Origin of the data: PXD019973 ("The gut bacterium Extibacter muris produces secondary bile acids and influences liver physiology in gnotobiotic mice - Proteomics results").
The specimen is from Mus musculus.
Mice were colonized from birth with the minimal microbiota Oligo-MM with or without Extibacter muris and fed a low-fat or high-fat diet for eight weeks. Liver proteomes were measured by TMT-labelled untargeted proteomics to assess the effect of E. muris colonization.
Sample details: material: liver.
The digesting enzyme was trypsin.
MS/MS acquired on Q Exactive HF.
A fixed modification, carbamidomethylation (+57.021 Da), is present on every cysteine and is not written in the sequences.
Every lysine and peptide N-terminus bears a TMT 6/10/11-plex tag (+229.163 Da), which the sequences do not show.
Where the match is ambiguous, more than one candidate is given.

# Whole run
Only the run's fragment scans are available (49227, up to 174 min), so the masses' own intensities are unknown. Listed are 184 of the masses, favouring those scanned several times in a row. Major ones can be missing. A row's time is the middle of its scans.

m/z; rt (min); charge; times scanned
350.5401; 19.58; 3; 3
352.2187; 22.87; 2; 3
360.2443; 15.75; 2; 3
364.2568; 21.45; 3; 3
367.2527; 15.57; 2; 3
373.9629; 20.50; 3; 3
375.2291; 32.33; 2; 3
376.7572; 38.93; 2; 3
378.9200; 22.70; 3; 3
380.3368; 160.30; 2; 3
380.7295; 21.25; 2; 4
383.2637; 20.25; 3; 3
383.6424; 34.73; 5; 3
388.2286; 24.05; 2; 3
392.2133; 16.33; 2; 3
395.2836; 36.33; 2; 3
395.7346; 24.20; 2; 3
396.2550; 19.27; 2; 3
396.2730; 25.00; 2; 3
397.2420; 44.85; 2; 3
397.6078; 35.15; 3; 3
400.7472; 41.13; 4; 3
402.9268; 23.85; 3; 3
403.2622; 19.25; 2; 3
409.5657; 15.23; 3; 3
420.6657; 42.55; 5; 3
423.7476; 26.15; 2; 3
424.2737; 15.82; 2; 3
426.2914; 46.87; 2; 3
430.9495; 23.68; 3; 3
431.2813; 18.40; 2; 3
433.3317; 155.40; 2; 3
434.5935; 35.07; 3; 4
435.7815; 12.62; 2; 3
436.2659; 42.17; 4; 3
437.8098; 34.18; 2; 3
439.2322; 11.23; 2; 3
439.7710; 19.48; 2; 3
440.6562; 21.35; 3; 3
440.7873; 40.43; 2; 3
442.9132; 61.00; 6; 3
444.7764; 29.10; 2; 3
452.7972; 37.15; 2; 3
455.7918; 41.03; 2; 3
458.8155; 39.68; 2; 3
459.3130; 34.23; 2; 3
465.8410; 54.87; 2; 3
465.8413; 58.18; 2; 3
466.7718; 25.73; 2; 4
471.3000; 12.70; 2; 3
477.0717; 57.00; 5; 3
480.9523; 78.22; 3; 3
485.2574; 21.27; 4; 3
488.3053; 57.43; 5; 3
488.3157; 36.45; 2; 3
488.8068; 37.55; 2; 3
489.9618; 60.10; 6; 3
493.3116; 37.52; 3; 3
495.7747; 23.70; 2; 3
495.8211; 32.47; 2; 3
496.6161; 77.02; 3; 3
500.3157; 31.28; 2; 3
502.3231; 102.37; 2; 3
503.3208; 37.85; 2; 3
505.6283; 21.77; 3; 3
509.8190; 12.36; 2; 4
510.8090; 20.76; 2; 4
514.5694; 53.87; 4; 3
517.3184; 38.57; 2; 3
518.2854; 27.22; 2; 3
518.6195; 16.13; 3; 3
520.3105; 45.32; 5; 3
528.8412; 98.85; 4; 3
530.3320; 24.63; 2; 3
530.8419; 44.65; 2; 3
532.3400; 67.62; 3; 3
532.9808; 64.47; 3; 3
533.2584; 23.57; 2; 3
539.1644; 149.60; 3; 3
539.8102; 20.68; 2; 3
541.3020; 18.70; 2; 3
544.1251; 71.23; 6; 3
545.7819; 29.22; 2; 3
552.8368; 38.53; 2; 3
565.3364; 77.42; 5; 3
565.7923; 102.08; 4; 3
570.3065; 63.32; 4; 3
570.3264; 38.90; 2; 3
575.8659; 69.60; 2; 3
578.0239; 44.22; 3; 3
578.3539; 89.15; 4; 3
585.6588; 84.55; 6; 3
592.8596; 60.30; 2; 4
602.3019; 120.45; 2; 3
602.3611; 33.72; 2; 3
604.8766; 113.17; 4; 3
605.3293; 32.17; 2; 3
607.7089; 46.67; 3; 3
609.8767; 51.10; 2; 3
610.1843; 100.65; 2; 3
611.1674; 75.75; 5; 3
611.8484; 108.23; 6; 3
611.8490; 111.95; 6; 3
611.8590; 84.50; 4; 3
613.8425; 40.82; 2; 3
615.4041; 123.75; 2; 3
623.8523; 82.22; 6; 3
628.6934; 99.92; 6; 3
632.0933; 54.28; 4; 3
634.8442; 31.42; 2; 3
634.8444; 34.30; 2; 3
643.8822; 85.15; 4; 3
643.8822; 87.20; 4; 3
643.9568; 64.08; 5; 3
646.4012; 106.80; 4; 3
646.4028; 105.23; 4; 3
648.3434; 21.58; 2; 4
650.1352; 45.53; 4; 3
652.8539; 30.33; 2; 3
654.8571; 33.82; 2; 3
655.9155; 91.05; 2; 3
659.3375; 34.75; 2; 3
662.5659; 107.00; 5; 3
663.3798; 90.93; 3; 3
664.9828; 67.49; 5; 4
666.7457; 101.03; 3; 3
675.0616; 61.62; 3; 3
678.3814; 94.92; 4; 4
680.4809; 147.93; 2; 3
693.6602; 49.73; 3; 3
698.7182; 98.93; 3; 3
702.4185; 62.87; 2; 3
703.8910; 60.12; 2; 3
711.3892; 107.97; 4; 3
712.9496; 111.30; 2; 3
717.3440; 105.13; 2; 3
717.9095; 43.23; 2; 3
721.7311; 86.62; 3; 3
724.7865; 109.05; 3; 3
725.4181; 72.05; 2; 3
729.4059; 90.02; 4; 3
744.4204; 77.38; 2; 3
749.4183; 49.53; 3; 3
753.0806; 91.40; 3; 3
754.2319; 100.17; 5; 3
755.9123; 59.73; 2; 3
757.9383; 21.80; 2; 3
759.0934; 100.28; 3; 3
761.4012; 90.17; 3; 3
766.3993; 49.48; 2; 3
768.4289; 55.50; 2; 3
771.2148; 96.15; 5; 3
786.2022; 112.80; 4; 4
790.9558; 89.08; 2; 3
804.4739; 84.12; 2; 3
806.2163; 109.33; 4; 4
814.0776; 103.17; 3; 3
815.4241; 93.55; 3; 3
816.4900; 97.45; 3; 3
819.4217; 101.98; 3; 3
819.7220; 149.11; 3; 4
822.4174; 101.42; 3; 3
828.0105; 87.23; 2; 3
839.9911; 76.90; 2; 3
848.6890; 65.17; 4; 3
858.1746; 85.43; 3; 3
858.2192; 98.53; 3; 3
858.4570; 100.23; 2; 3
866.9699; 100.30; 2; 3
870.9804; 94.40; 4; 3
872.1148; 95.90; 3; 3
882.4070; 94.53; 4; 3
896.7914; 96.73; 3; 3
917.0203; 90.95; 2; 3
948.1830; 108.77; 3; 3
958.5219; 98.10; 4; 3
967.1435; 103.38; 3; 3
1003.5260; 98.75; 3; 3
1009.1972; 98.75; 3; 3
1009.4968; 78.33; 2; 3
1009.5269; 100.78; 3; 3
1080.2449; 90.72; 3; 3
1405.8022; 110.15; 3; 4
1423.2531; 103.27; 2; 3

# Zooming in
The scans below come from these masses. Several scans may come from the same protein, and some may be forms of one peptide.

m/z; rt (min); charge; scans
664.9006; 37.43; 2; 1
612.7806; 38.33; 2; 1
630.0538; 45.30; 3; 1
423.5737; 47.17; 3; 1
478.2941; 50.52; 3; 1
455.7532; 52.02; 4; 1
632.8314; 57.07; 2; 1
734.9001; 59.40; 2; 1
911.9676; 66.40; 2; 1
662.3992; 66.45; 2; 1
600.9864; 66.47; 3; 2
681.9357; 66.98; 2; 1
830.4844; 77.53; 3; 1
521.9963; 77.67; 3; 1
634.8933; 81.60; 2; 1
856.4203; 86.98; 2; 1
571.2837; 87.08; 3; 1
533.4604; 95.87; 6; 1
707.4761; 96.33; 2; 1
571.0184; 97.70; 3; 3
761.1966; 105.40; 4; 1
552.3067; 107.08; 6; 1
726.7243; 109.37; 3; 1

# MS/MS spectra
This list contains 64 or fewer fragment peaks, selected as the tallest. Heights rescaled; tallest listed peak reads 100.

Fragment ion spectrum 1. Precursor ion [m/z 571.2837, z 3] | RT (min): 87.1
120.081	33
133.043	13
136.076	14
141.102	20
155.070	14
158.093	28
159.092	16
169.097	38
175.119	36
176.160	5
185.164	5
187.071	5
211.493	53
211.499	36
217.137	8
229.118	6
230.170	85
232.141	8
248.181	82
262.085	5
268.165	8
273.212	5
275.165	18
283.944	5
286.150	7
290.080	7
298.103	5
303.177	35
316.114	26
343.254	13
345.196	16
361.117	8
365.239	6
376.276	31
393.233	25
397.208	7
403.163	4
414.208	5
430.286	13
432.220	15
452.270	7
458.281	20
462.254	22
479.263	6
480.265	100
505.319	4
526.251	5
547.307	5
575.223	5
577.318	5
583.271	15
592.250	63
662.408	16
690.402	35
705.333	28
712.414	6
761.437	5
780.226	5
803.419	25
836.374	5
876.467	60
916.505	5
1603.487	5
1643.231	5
Assignments:
ion	m/z
y1 +R	175.12
y2 +G	232.14
y3 +A	303.18
y4 +E	432.22
y5 +C	592.25
y6 +L	705.33
y7 +M	836.37
b1 +Y	393.23
b2 +S	480.27
b3 +P	577.32
b4 +I	690.40
b5 +A	761.44
b6 +D	876.47
y1-NH3	158.09
y3-NH3	286.15
y4-H2O	414.21
y5-NH3	575.22
b2-H2O	462.25
a1	365.24
a2	452.27
a4	662.41
int AD	187.07
int CE-CO	262.09
int CE	290.08
int CEA	361.12
int PIAD	397.21
int LCE	403.16
imm C(cam)	133.04
imm Y	136.08
cleaved tag	230.17
Proposed peptides: {"YSPIADMLCEAGR": "confident, 99%"}
From: Peroxisomal bifunctional enzyme (Ehhadh, Q9DBM2)

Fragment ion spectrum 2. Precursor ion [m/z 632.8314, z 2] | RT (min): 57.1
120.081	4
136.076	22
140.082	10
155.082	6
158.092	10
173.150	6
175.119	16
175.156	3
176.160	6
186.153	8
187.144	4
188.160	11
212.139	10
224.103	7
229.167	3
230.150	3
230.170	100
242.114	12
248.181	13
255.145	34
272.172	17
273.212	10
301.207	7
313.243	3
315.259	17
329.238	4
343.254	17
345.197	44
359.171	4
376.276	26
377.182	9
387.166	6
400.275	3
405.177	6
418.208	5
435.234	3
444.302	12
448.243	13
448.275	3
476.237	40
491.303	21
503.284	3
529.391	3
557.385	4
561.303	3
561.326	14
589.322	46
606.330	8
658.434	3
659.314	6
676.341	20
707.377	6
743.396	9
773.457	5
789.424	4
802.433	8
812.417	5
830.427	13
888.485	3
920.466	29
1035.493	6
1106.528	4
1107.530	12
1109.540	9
Assignments:
ion	m/z
y1 +R	175.12
y2 +P	272.17
y3 +Y	435.23
y6 +PGS	676.34
y7 +L	789.42
y8 +M	920.47
b1 +D	345.20
b2 +M	476.24
b3 +L	589.32
b5 +PG	743.40
b6 +S	830.43
y1-NH3	158.09
y2-NH3	255.15
y3-NH3	418.21
y6-NH3	659.31
b6-H2O	812.42
a2	448.24
a3	561.33
a6	802.43
int PG	155.08
int PGS-H2O	224.10
int PGS	242.11
int PGSY	405.18
imm Y	136.08
cleaved tag	230.17
Proposed peptides: {"DMLPGSYPR": "confident, 99%"}
From: NADH dehydrogenase [ubiquinone] 1 beta subcomplex subunit 8, mitochondrial (Ndufb8, Q9D6J5)

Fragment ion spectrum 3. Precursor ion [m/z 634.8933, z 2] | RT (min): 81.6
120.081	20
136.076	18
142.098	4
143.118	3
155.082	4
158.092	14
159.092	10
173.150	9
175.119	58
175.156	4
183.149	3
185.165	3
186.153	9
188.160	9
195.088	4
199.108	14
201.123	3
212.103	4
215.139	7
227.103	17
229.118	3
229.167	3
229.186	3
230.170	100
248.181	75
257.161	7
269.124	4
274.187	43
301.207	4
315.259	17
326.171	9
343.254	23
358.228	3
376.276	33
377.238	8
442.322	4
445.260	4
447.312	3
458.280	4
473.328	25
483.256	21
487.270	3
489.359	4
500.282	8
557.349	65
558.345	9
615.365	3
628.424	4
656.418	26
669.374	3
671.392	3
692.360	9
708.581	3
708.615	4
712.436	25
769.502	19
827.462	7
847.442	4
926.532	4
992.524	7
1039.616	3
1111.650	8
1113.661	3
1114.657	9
Assignments:
ion	m/z
y1 +R	175.12
y2 +V	274.19
y4 +PE	500.28
y6 +VL	712.44
y7 +D	827.46
y8 +V	926.53
b1 +L	343.25
b2 +V	442.32
b3 +D	557.35
b4 +V	656.42
b5 +L	769.50
y1-NH3	158.09
y2-NH3	257.16
y4-NH3	483.26
a1	315.26
a4	628.42
int PE-CO	199.11
int EV-CO	201.12
int PE	227.10
int EV	229.12
int PEV	326.17
cleaved tag	230.17
Proposed peptides: {"LVDVLPEVR": "confident, 99%"}
From: Carbonic anhydrase 5A, mitochondrial (Ca5a, P23589)

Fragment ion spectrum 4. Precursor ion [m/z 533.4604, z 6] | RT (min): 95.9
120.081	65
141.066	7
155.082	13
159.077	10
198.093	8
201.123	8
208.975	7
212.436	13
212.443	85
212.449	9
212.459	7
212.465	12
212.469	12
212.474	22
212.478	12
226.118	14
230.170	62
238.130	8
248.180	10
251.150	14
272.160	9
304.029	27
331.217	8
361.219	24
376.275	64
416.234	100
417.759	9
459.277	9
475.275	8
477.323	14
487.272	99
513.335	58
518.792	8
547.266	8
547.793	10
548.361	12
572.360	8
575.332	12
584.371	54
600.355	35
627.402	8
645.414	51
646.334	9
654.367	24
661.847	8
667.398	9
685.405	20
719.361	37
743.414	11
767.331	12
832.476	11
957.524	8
Assignments:
ion	m/z
y1 +K	376.28
y2 +H	513.34
y3 +A	584.37
y4²⁺ +H	361.22
y5²⁺ +L	417.76
y6²⁺ +D	475.28
y7²⁺ +S	518.79
y8²⁺ +L	575.33
y10²⁺ +SA	654.37
b2 +AD	416.23
b3 +A	487.27
b4 +L	600.36
b9	957.52
b10²⁺ +H	547.79
b12²⁺ +LD	661.85
b13²⁺ +D	719.36
a3	459.28
a4	572.36
int AS-H2O	141.07
int PG	155.08
int AS	159.08
int LS	201.12
int PGA	226.12
int HL	251.15
int LAS	272.16
cleaved tag	230.17
Proposed peptides: {"ADALASAAGHLDDLPGALSALSDLHAHK": "confident, 99%"}
From: Hemoglobin subunit alpha (Hba, P01942) (or a close relative)

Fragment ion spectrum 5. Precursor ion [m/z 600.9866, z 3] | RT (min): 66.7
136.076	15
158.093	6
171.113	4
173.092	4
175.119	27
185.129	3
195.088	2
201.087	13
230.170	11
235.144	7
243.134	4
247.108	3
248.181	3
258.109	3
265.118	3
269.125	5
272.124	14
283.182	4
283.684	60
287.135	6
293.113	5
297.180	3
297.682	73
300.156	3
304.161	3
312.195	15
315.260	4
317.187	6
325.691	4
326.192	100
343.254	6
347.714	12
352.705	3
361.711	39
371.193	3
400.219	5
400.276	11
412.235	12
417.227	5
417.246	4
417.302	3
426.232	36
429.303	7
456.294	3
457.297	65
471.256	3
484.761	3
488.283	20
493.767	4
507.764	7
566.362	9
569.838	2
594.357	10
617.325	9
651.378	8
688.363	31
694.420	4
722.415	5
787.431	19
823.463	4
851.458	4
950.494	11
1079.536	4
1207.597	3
Assignments:
ion	m/z
y1 +R	175.12
y2 +E	304.16
y3 +L	417.25
y4 +A	488.28
y5 +E	617.33
y6 +A	688.36
y7 +V	787.43
y8 +Y	950.49
y9 +E	1079.54
y11 +GA	1207.60
b1 +I	343.25
b2 +G	400.28
b3 +G	457.30
b4 +H	594.36
b4²⁺	297.68
b5 +G	651.38
b5²⁺	326.19
b6 +A	722.42
b6²⁺	361.71
b7 +E	851.46
b7²⁺	426.23
b8²⁺ +Y	507.76
y1-NH3	158.09
y2-NH3	287.14
y3-NH3	400.22
y4-NH3	471.26
b5-H2O²⁺	317.19
b6-H2O²⁺	352.71
b7-H2O²⁺	417.23
a1	315.26
a3	429.30
a4	566.36
a6	694.42
a7	823.46
int VA	171.11
int AE-CO	173.09
int AL	185.13
int GH	195.09
int AE	201.09
int LE	243.13
int GAE	258.11
int EY-CO	265.12
int AEA	272.12
int EY	293.11
int VAE	300.16
int VAEA	371.19
imm Y	136.08
cleaved tag	230.17
Proposed peptides: {"IGGHGAEYVAEALER": "confident, 99%"}
From: a variant or close relative of Hemoglobin subunit alpha (Hba, P01942)

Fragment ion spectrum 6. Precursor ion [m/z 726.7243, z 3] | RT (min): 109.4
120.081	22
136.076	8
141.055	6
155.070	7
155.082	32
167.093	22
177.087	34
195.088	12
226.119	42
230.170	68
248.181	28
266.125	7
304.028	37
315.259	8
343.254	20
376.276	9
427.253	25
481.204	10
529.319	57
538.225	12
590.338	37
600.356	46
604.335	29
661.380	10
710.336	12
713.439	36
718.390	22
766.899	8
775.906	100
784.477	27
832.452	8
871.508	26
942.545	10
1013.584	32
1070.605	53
Assignments:
ion	m/z
y2 +SA	177.09
b1 +I	343.25
b3 +AD	529.32
b4 +A	600.36
b5 +L	713.44
b6 +A	784.48
b7 +S	871.51
b8 +A	942.55
b9 +A	1013.58
b10 +G	1070.61
b11²⁺ +H	604.34
b13²⁺ +LD	718.39
b14²⁺ +D	775.91
b15²⁺ +L	832.45
b14-H2O²⁺	766.90
a1	315.26
int PG	155.08
int GH-CO	167.09
int GH	195.09
int PGA	226.12
int AGH	266.13
int HLDD	481.20
cleaved tag	230.17
Proposed peptides: {"IADALASAAGHLDDLPGALSA": "confident, 99%"}
From: a variant or close relative of Hemoglobin subunit alpha (Hba, P01942)

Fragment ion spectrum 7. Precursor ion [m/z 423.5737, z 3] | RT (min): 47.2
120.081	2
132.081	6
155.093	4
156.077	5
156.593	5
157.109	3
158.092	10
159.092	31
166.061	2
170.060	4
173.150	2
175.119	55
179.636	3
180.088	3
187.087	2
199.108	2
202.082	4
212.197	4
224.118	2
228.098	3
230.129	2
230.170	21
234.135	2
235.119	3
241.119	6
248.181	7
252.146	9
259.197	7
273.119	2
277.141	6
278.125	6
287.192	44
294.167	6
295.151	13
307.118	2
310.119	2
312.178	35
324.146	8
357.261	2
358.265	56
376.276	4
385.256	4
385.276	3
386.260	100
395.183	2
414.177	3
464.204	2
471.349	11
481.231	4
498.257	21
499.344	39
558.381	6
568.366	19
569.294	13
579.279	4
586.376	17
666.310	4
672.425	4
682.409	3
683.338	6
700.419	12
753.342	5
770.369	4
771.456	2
Assignments:
ion	m/z
y1 +R	175.12
y2 +H	312.18
y2²⁺	156.59
y3 +W	498.26
y4 +A	569.29
y5 +N	683.34
y6 +S	770.37
b1 +G	287.19
b2 +V	386.26
b3 +L	499.34
b4 +S	586.38
b5 +N	700.42
b6 +A	771.46
y1-H2O	157.11
y1-NH3	158.09
y2-H2O	294.17
y2-NH3	295.15
y3-NH3	481.23
y3-NH3²⁺	241.12
y5-NH3	666.31
y6-NH3	753.34
b4-H2O	568.37
b5-H2O	682.41
a1	259.20
a2	358.27
a3	471.35
a4	558.38
a5	672.43
int SN	202.08
int SNA	273.12
int WH	324.15
int AWH	395.18
imm W	159.09
cleaved tag	230.17
Proposed peptides: {"GVLSNAWHR": "confident, 99%"}
From: Sulfite oxidase, mitochondrial (Suox, Q8R086)

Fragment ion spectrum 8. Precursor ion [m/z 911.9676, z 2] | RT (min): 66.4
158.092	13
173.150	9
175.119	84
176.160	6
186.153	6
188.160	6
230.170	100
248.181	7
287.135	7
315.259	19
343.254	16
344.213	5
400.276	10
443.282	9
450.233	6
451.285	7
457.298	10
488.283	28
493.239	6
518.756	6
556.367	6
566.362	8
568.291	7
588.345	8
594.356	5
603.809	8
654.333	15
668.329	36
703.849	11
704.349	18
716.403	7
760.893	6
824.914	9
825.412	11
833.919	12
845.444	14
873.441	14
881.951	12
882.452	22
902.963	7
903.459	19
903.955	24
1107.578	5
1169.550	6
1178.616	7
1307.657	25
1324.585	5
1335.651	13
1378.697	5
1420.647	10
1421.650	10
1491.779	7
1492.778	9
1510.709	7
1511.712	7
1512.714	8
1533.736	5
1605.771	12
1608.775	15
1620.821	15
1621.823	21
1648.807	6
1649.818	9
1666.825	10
Relative to scan 5, the neutral mass is about 21.98 Da heavier. Recurring here: that scan's b1, b2, b3, b4, y1 and y4. Shifted by that mass, divided by the ion's charge: scan 5's b7 to 873.44, b8²⁺ to 518.76.
Assignments:
ion	m/z
y1 +R	175.12
y4 +ALE	488.28
b1 +I	343.25
b2 +G	400.28
b3 +G	457.30
b4 +H	594.36
b7 +GAE(+21.98)	873.44
b8²⁺ +Y	518.76
b9²⁺ +V	568.29
b10²⁺ +A	603.81
b11 +E	1335.65
b11²⁺	668.33
b12²⁺ +A	703.85
b14 +LE	1648.81
b14²⁺	824.91
y1-NH3	158.09
y2-NH3	287.14
a1	315.26
a4	566.36
a7	845.44
a11	1307.66
a14	1620.82
p-H2O²⁺	902.96
p-NH3²⁺	903.46
cleaved tag	230.17
b12²⁺ M+1	704.35
b14²⁺ M+1	825.41
p-NH3²⁺ M+1	903.96
a14 M+1	1621.82
b14 M+1	1649.82
Proposed peptides: {"IGGHGAEYVAEALER plus a sodium ion in place of a proton (+21.982 Da), site not determined": "fairly confident, 90%"}
From: a variant or close relative of Hemoglobin subunit alpha (Hba, P01942)

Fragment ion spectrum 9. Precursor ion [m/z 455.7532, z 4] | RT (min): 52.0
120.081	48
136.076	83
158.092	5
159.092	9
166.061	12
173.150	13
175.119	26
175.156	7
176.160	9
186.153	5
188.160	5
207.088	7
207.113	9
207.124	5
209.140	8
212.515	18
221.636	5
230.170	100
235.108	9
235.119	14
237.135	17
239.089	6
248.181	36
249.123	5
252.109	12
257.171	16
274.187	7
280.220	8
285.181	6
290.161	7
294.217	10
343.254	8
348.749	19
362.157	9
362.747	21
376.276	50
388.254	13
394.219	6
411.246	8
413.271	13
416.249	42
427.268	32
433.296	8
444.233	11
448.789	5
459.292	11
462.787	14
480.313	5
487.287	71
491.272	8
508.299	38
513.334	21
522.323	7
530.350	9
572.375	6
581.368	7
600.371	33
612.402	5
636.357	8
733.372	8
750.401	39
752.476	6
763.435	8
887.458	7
Assignments:
ion	m/z
y1 +R	175.12
y2 +V	274.19
y3 +H	411.25
y4 +P	508.30
y5 +Q	636.36
y6 +N	750.40
y7 +H	887.46
y7²⁺	444.23
b1 +W	416.25
b2 +A	487.29
b3 +L	600.37
b4 +Y	763.44
y1-NH3	158.09
y3-NH3	394.22
y4-NH3	491.27
y6-NH3	733.37
a1	388.25
a2	459.29
a3	572.38
int YA-CO	207.11
int PH-CO	207.12
int VH-CO	209.14
int YA	235.11
int PH	235.12
int VH	237.14
int HN	252.11
imm Y	136.08
imm W	159.09
cleaved tag	230.17
Proposed peptides: {"WALYAVHNQPHVR": "confident, 99%"}
From: Sulfite oxidase, mitochondrial (Suox, Q8R086)

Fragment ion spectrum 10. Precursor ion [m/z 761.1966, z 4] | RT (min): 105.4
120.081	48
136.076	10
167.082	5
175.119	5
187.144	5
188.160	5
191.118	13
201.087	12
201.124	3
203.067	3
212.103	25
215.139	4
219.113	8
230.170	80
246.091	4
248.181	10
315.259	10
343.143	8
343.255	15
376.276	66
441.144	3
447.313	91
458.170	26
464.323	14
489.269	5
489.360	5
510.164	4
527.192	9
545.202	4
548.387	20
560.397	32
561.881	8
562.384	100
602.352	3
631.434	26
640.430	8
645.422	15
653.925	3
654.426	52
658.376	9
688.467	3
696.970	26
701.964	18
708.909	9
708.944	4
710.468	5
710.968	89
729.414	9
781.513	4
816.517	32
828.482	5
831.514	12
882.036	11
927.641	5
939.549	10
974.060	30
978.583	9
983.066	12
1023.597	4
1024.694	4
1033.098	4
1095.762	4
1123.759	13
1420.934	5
Assignments:
ion	m/z
y1 +K	376.28
y2 +A	447.31
y3 +I	560.40
y4 +A	631.43
y6 +AE	831.51
y7 +F	978.58
b1 +I	343.26
b4 +LNK	927.64
b4²⁺	464.32
b5 +P	1024.69
b6 +V	1123.76
b6²⁺	562.38
b8²⁺ +PS	654.43
b9 +L	1420.93
b9²⁺	710.97
b11²⁺ +PN	816.52
b12²⁺ +M	882.04
b13²⁺ +D	939.55
b14²⁺ +S	983.07
b8-H2O²⁺	645.42
b9-H2O²⁺	701.96
b14-H2O²⁺	974.06
b15-H2O²⁺	1023.60
a1	315.26
a6	1095.76
int FA-CO	191.12
int AE	201.09
int SL	201.12
int DS	203.07
int PN	212.10
int FA	219.11
int NM	246.09
int PNM	343.14
int PNMD	458.17
int PNMDS	545.20
imm F	120.08
cleaved tag	230.17
Proposed peptides: {"ILNKPVPSLPNMDSVFAEAIAK": "confident, 99%"}
From: Peroxisomal bifunctional enzyme (Ehhadh, Q9DBM2)

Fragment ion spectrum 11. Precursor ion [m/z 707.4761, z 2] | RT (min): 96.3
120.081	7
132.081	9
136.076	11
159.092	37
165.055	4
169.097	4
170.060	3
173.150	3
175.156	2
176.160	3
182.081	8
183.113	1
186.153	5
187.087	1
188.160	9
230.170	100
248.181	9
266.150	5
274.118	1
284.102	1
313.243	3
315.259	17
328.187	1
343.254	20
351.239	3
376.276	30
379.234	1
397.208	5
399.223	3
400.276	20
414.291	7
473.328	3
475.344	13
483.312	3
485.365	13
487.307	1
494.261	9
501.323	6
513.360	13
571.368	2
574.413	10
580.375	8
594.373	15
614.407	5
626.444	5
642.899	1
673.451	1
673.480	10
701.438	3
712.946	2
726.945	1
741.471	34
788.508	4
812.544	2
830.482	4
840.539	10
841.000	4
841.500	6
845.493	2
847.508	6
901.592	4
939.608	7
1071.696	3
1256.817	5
Assignments:
ion	m/z
y1 +K	376.28
y2 +V	475.34
y3 +V	574.41
y4 +V	673.48
y5 +D	788.51
y6 +L	901.59
y8 +GI	1071.70
b1 +L	343.25
b2 +G	400.28
b3 +I	513.36
b4 +L	626.44
b5 +D	741.47
b6 +V	840.54
b7 +V	939.61
a1	315.26
a3	485.37
a6	812.54
int LDV	328.19
int GILD	399.22
cleaved tag	230.17
Proposed peptides: {"LGILDVVVK": "confident, 99%"}
From: Peroxisomal bifunctional enzyme (Ehhadh, Q9DBM2)

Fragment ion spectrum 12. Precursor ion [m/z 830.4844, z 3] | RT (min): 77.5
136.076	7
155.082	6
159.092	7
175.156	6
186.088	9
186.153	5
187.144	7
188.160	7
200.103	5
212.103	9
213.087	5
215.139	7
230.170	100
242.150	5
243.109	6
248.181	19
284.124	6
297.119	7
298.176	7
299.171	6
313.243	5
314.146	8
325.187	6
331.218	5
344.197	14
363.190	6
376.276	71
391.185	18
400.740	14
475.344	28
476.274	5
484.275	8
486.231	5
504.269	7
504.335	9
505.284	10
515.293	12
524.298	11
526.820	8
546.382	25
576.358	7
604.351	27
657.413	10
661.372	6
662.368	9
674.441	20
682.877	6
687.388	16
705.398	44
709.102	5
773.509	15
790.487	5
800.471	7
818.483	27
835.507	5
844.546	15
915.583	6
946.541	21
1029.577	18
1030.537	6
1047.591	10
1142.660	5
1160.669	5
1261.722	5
Assignments:
ion	m/z
y1 +K	376.28
y2 +V	475.34
y3 +A	546.38
y4 +Q	674.44
y5 +V	773.51
y6 +A	844.55
y7 +A	915.58
b1 +T	331.22
b3 +SS	505.28
b4 +V	604.35
b5 +T	705.40
b6 +L	818.48
b7 +Q	946.54
b8 +T	1047.59
b9 +I	1160.67
b10 +T	1261.72
y4-NH3	657.41
b5-H2O	687.39
b6-H2O	800.47
b8-H2O	1029.58
b9-H2O	1142.66
a4	576.36
a6	790.49
int NA	186.09
int TL-CO	187.14
int AQ	200.10
int TL	215.14
int LQ	242.15
int QN	243.11
int AVQ	299.17
int AQN	314.15
cleaved tag	230.17
Proposed peptides: {"TSSVTLQTITAQNAAVQAVK": "confident, 99%"}
From: MICOS complex subunit Mic60 (Immt, Q8CAQ8)

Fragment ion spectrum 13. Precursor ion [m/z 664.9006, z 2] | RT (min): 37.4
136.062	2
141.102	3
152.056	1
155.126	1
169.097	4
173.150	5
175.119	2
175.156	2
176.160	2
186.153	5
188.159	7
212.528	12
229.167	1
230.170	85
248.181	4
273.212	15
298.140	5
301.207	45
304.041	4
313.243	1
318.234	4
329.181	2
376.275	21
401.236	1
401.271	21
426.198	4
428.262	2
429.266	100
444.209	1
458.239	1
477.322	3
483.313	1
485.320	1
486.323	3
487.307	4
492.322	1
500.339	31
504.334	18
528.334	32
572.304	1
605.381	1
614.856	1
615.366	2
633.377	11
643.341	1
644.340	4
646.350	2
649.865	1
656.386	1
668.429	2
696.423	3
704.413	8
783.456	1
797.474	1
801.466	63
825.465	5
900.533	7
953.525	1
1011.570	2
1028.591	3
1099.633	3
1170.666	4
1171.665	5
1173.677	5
Assignments:
ion	m/z
y1 +K	376.28
y2 +Q	504.33
y3 +E	633.38
y4 +A	704.41
y5 +P	801.47
y5²⁺	401.24
y6 +V	900.53
y7 +Q	1028.59
b1 +A	301.21
b2 +Q	429.27
b3 +V	528.33
b5 +PA	696.42
b6 +E	825.47
b7 +Q	953.53
y2-H2O	486.32
y2-NH3	487.31
y3-H2O	615.37
y5-H2O	783.46
y7-NH3	1011.57
a1	273.21
a2	401.27
a3	500.34
a5	668.43
a6	797.47
p-NH3²⁺	656.39
int PA-CO	141.10
int PA	169.10
int PAE	298.14
int PAEQ	426.20
cleaved tag	230.17
Proposed peptides: {"AQVPAEQK": "confident, 99%"}
From: Sulfite oxidase, mitochondrial (Suox, Q8R086)

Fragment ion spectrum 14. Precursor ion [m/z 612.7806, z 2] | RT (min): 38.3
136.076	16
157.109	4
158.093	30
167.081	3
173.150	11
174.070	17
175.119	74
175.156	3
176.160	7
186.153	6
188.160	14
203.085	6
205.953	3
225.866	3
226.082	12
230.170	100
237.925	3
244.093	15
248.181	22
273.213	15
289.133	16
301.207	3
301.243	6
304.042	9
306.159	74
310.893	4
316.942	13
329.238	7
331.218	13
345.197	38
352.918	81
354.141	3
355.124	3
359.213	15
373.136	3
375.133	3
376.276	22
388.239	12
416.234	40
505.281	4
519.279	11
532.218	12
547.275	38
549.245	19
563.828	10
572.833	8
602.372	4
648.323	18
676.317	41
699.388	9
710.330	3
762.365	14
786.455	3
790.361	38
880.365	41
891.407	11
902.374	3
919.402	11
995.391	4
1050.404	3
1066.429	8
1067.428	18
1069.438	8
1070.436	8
Assignments:
ion	m/z
y1 +R	175.12
y2 +M	306.16
y4 +NE	549.25
y7 +AME	880.37
b1 +D	345.20
b2 +A	416.23
b3 +M	547.28
b4 +E	676.32
b5 +N	790.36
b6 +E	919.40
y1-H2O	157.11
y1-NH3	158.09
y2-NH3	289.13
y4-NH3	532.22
b6-NH3	902.37
a2	388.24
a3	519.28
a4	648.32
a5	762.37
a6	891.41
int AM	203.09
int EN-H2O	226.08
int EN	244.09
int ENE-H2O	355.12
int ENE	373.14
int MEN	375.13
cleaved tag	230.17
Proposed peptides: {"DAMENEMR": "confident, 99%"}
From: MICOS complex subunit Mic60 (Immt, Q8CAQ8)

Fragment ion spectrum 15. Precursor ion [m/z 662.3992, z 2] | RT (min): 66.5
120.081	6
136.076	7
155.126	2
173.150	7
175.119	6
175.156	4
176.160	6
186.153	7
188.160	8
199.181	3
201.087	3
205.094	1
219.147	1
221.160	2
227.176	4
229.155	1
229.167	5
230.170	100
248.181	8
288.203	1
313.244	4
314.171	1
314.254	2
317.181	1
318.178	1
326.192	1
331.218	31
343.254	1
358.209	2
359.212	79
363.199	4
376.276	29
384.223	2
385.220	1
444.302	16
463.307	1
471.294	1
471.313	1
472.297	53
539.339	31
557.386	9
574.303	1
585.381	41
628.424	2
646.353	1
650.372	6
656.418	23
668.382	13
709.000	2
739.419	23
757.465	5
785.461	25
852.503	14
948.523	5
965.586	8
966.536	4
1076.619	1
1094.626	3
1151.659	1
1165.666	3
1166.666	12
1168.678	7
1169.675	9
Assignments:
ion	m/z
y1 +K	376.28
y2 +Y	539.34
y3 +E	668.38
y4 +A	739.42
y5 +L	852.50
y6 +L	965.59
b1 +E	359.21
b2 +L	472.30
b3 +L	585.38
b4 +A	656.42
b5 +E	785.46
b6 +Y	948.52
y3-H2O	650.37
a1	331.22
a2	444.30
a3	557.39
a4	628.42
a5	757.47
int LL-CO	199.18
int AE	201.09
int LL	227.18
int LAE	314.17
imm Y	136.08
cleaved tag	230.17
Proposed peptides: {"ELLAEYK": "confident, 99%"}
From: Sulfite oxidase, mitochondrial (Suox, Q8R086)

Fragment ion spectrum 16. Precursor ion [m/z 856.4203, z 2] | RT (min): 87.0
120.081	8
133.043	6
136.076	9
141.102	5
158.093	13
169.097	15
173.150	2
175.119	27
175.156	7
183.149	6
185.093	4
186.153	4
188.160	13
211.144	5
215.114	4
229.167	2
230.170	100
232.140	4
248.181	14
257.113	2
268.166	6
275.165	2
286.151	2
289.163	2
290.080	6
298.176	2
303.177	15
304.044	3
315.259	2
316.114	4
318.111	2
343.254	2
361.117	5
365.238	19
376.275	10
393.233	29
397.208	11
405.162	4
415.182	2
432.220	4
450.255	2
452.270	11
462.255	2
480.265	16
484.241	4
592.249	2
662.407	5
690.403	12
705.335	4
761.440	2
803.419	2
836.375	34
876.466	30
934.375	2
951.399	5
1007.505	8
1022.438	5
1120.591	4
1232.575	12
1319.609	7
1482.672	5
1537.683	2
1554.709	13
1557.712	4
The same neutral mass as scan 1, at another charge and at about the same time. Recurring here: scan 1's b6, y1, y2, y3, y4, y5, y6 and y7.
Assignments:
ion	m/z
y1 +R	175.12
y2 +G	232.14
y3 +A	303.18
y4 +E	432.22
y5 +C	592.25
y6 +L	705.34
y7 +M	836.38
y8 +D	951.40
y9 +A	1022.44
y11 +PI	1232.58
y12 +S	1319.61
b1 +Y	393.23
b2 +S	480.27
b4 +PI	690.40
b5 +A	761.44
b6 +D	876.47
b7 +M	1007.51
b8 +L	1120.59
y1-NH3	158.09
y2-NH3	215.11
y3-NH3	286.15
y8-NH3	934.38
b2-H2O	462.26
a1	365.24
a2	452.27
a4	662.41
int PI-CO	183.15
int SP	185.09
int PI	211.14
int CE	290.08
int SPI	298.18
int ADM	318.11
int CEA	361.12
int PIAD	397.21
int MLC	405.16
imm C(cam)	133.04
imm Y	136.08
cleaved tag	230.17
Proposed peptides: {"YSPIADMLCEAGR": "confident, 99%"}
From: Peroxisomal bifunctional enzyme (Ehhadh, Q9DBM2)

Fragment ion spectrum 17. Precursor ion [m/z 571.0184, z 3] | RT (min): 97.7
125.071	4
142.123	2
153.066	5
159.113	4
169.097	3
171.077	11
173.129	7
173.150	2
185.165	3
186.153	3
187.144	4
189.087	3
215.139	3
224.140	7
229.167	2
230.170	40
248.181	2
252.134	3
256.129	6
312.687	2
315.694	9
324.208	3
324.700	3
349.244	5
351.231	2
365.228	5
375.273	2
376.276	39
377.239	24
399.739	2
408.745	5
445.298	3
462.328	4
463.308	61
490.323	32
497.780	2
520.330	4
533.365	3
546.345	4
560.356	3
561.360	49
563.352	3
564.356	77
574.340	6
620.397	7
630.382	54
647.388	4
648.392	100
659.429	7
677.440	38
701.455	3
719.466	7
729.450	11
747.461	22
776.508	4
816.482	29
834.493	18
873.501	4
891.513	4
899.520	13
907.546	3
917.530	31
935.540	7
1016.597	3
Assignments:
ion	m/z
y1 +K	376.28
y2 +S	463.31
y3 +T	564.36
y4 +L	677.44
y5 +V	776.51
b1 +F	377.24
b2 +L	490.32
b3 +A	561.36
b4 +S	648.39
b5 +V	747.46
b6 +S	834.49
b7 +T	935.54
y2-H2O	445.30
y3-H2O	546.35
y4-H2O	659.43
b4-H2O	630.38
b5-H2O	729.45
b6-H2O	816.48
b7-H2O	917.53
b8-H2O	1016.60
a1	349.24
a2	462.33
a3	533.37
a4	620.40
a5	719.47
a7	907.55
int ST-H2O	171.08
int LT-CO	187.14
int ST	189.09
int LT	215.14
cleaved tag	230.17
Proposed peptides: {"FLASVSTVLTSK": "tentative, 50%", "FIASVSTVLTSK": "tentative, 50%"}
These differ only by I and L, which have the same mass.
From: Hemoglobin subunit alpha (Hba, P01942) (or a close relative)

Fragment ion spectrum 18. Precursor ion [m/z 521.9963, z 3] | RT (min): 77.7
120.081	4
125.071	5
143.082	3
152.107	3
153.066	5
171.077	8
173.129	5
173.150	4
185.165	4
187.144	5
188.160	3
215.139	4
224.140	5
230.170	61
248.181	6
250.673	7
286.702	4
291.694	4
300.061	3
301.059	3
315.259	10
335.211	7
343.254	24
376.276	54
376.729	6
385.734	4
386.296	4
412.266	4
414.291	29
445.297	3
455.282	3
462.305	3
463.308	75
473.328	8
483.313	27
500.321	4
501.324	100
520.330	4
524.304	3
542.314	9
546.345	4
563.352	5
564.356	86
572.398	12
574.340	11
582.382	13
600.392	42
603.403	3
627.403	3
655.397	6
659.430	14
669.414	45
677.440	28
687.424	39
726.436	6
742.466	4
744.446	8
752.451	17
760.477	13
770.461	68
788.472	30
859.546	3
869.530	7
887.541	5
Assignments:
ion	m/z
y1 +K	376.28
y2 +S	463.31
y3 +T	564.36
y4 +L	677.44
b1 +L	343.25
b2 +A	414.29
b3 +S	501.32
b4 +V	600.39
b5 +S	687.42
b6 +T	788.47
b7 +V	887.54
y2-H2O	445.30
y3-H2O	546.35
y4-H2O	659.43
y6-H2O	859.55
b3-H2O	483.31
b4-H2O	582.38
b5-H2O	669.41
b6-H2O	770.46
b7-H2O	869.53
a1	315.26
a2	386.30
a3	473.33
a4	572.40
a6	760.48
int LT-CO	187.14
int LT	215.14
cleaved tag	230.17
Proposed peptides: {"LASVSTVLTSK": "tentative, 50%", "IASVSTVLTSK": "tentative, 50%"}
These differ only by I and L, which have the same mass.
From: Hemoglobin subunit alpha (Hba, P01942) (or a close relative)

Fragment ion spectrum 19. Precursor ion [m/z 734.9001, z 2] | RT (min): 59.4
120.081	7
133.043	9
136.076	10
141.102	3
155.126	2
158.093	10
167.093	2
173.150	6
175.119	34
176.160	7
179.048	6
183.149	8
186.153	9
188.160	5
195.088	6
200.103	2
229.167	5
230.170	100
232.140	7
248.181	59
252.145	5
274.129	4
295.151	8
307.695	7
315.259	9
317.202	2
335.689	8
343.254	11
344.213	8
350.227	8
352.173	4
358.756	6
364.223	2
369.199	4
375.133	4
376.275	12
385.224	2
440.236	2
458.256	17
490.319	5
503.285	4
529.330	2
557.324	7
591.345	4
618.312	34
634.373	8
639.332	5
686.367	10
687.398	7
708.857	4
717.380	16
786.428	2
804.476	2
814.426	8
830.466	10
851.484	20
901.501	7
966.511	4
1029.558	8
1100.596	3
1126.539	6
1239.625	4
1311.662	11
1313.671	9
Assignments:
ion	m/z
y1 +R	175.12
y3 +GH	369.20
y4 +A	440.24
y6 +AQ	639.33
y8 +VL	851.48
y9 +D	966.51
y10 +C	1126.54
b1 +L	343.25
b2 +C	503.29
b3 +D	618.31
b4 +V	717.38
b5 +L	830.47
b6 +A	901.50
b7 +Q	1029.56
b8 +A	1100.60
y1-NH3	158.09
y2-NH3	295.15
y3-NH3	352.17
a1	315.26
int CDV	375.13
imm C(cam)	133.04
cleaved tag	230.17
Proposed peptides: {"LCDVLAQAGHR": "confident, 99%"}
From: Sulfite oxidase, mitochondrial (Suox, Q8R086)

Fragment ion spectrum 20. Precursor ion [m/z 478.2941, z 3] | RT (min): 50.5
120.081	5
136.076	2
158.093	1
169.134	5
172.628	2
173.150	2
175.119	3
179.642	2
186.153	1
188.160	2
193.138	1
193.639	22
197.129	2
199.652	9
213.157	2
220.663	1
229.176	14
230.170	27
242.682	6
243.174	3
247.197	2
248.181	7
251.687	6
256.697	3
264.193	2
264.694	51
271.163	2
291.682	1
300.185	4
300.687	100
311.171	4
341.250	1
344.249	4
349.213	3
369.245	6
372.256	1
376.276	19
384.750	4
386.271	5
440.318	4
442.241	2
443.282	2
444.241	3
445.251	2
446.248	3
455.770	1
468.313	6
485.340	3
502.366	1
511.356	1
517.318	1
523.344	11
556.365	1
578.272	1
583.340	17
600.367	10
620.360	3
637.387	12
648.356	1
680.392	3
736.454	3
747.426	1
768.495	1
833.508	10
Assignments:
ion	m/z
y1 +K	376.28
y2 +F	523.34
y3 +N	637.39
y4 +V	736.45
y5 +P	833.51
b1 +R	386.27
b1²⁺	193.64
b2 +V	485.34
b2²⁺	243.17
b3 +D	600.37
b3²⁺	300.69
b4²⁺ +P	349.21
b6²⁺ +VN	455.77
y3-NH3	620.36
b2-NH3	468.31
b3-NH3	583.34
b3-H2O²⁺	291.68
b4-NH3	680.39
int PV-CO	169.13
int PV	197.13
int PVN	311.17
imm F	120.08
cleaved tag	230.17
Proposed peptides: {"RVDPVNFK": "confident, 99%"}
From: Hemoglobin subunit alpha (Hba, P01942) (or a close relative)

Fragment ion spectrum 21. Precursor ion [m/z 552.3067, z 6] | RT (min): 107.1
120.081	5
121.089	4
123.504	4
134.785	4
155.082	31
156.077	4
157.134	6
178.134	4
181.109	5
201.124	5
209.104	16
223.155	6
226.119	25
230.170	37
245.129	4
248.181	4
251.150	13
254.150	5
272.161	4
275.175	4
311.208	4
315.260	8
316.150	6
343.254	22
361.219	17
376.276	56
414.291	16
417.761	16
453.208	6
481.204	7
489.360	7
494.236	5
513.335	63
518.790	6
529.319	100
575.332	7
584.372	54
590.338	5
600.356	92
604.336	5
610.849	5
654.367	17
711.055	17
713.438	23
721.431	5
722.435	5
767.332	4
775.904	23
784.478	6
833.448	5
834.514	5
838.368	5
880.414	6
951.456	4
Relative to scan 4, the neutral mass is about 113.08 Da heavier. Recurring here: that scan's y1, y2, y3, y4²⁺, y5²⁺, y7²⁺, y8²⁺ and y10²⁺. Shifted by that mass, divided by the ion's charge: that scan's b2 to 529.32 (b3 here), b3 to 600.36 (b4 here), b4 to 713.44 (b5 here), b10²⁺ to 604.34 (b11²⁺ here), b13²⁺ to 775.90 (b14²⁺ here).
Assignments:
ion	m/z
y1 +K	376.28
y2 +H	513.34
y3 +A	584.37
y4 +H	721.43
y4²⁺	361.22
y5 +L	834.51
y5²⁺	417.76
y7²⁺ +SD	518.79
y8²⁺ +L	575.33
y9²⁺ +A	610.85
y10²⁺ +S	654.37
b1 +I	343.25
b2 +A	414.29
b3 +D	529.32
b4 +A	600.36
b5 +L	713.44
b6 +A	784.48
b11²⁺	604.34
b14²⁺ +LDD	775.90
a1	315.26
int PG	155.08
int HA-CO	181.11
int LS	201.12
int HA	209.10
int HL-CO	223.16
int PGA	226.12
int HL	251.15
int LAS-H2O	254.15
int LAS	272.16
int LSD	316.15
int SDLH	453.21
int HLDD	481.20
cleaved tag	230.17
Proposed peptides: {"IADALASAAGHLDDLPGALSALSDLHAHK": "confident, 99%"}
From: a variant or close relative of Hemoglobin subunit alpha (Hba, P01942)

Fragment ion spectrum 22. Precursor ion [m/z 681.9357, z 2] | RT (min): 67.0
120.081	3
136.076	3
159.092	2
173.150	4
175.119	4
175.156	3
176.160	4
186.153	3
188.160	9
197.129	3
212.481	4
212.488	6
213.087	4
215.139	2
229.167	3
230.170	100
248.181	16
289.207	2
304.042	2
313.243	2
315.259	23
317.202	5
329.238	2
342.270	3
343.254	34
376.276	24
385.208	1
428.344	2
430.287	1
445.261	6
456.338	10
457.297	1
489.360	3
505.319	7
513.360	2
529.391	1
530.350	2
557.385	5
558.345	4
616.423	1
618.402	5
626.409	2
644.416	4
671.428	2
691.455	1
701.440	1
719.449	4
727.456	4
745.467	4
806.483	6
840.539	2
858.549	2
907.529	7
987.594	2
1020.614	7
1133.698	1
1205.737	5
Assignments:
ion	m/z
y1 +K	376.28
y2 +E	505.32
y3 +L	618.40
y4 +T	719.45
y5 +S	806.48
y6 +T	907.53
y7 +I	1020.61
b1 +I	343.25
b2 +I	456.34
b3 +T	557.39
b4 +S	644.42
b5 +T	745.47
b6 +L	858.55
b7 +E	987.59
y4-H2O	701.44
y6-H2O²⁺	445.26
b4-H2O	626.41
b5-H2O	727.46
b6-H2O	840.54
a1	315.26
a2	428.34
a3	529.39
a4	616.42
int IT-H2O	197.13
int IT	215.14
cleaved tag	230.17
Proposed peptides: {"IITSTLEK": "confident, 99%"}
From: Peroxisomal bifunctional enzyme (Ehhadh, Q9DBM2)

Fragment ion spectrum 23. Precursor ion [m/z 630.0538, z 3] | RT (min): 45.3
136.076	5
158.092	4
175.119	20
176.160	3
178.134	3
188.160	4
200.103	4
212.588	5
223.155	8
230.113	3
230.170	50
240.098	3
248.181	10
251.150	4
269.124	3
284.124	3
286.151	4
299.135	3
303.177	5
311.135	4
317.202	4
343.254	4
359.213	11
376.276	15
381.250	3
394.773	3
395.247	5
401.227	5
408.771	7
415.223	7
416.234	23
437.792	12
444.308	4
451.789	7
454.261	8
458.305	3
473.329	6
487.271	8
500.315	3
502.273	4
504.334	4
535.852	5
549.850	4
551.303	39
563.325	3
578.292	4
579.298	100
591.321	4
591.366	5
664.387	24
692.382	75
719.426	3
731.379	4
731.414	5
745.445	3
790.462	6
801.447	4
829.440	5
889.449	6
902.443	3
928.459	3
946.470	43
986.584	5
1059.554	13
Assignments:
ion	m/z
y1 +K	376.28
y2 +Q	504.33
y3 +S	591.37
y4 +Q	719.43
y5 +A	790.46
y7 +PV	986.58
b3²⁺ +DSK	395.25
b4²⁺ +L	451.79
b5²⁺ +P	500.32
b6²⁺ +V	549.85
a1	317.20
cleaved tag	230.17
Proposed peptides: {"DSKLPVAQSQK": "fairly confident, 90%"}
From: MICOS complex subunit Mic60 (Immt, Q8CAQ8)
Probable second peptide in the scan: EGYLHIGGTTQQAQR (3+), giving y1 175.12, y2 303.18, b2 416.23, y4 502.27, b3 579.30, b4 692.38, y6 731.38, b5 829.44, y8 889.45, y9 946.47, y10 1059.55

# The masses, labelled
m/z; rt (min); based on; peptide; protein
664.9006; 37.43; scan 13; AQVPAEQK; Suox
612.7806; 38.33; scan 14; DAMENEMR; Immt
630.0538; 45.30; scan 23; DSKLPVAQSQK; Immt
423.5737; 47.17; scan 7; GVLSNAWHR; Suox
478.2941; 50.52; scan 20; RVDPVNFK; Hba (or a close relative)
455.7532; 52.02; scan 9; WALYAVHNQPHVR; Suox
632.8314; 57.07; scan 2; DMLPGSYPR; Ndufb8
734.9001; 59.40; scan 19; LCDVLAQAGHR; Suox
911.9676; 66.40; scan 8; IGGHGAEYVAEALER + a sodium ion in place of a proton (+21.982 Da) (site open); a variant or close relative of Hba
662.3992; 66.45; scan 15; ELLAEYK; Suox
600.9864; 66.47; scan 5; IGGHGAEYVAEALER; a variant or close relative of Hba
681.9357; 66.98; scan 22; IITSTLEK; Ehhadh
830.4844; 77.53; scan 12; TSSVTLQTITAQNAAVQAVK; Immt
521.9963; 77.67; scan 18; LASVSTVLTSK (I or L uncertain); Hba (or a close relative)
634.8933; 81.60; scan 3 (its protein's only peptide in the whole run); LVDVLPEVR; Ca5a (rests on one peptide)
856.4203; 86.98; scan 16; YSPIADMLCEAGR; Ehhadh
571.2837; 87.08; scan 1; YSPIADMLCEAGR; Ehhadh
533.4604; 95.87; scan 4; ADALASAAGHLDDLPGALSALSDLHAHK; Hba (or a close relative)
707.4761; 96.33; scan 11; LGILDVVVK; Ehhadh
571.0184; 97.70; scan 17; FLASVSTVLTSK (I or L uncertain); Hba (or a close relative)
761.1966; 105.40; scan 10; ILNKPVPSLPNMDSVFAEAIAK; Ehhadh
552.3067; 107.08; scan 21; IADALASAAGHLDDLPGALSALSDLHAHK; a variant or close relative of Hba
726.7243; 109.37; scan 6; IADALASAAGHLDDLPGALSA; a variant or close relative of Hba

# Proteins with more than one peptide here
- Scans 1, 10, 11, 16 and 22: 4 peptides of Peroxisomal bifunctional enzyme (Ehhadh, Q9DBM2). These scans cover residues 164-172, 196-217, 337-344 and 553-565 of its 718 residues.
- Scans 4, 5, 6, 8, 17, 18, 20 and 21: 7 peptides of Hemoglobin subunit alpha (Hba, P01942) or of its close relatives.
- Scans 7, 9, 13, 15 and 19: 5 peptides of Sulfite oxidase, mitochondrial (Suox, Q8R086). These scans cover residues 138-157, 299-309, 496-503 and 531-539 of its 546 residues.
- Scans 12, 14 and 23: 3 peptides of MICOS complex subunit Mic60 (Immt, Q8CAQ8). These scans cover residues 120-130, 230-249 and 472-479 of its 757 residues.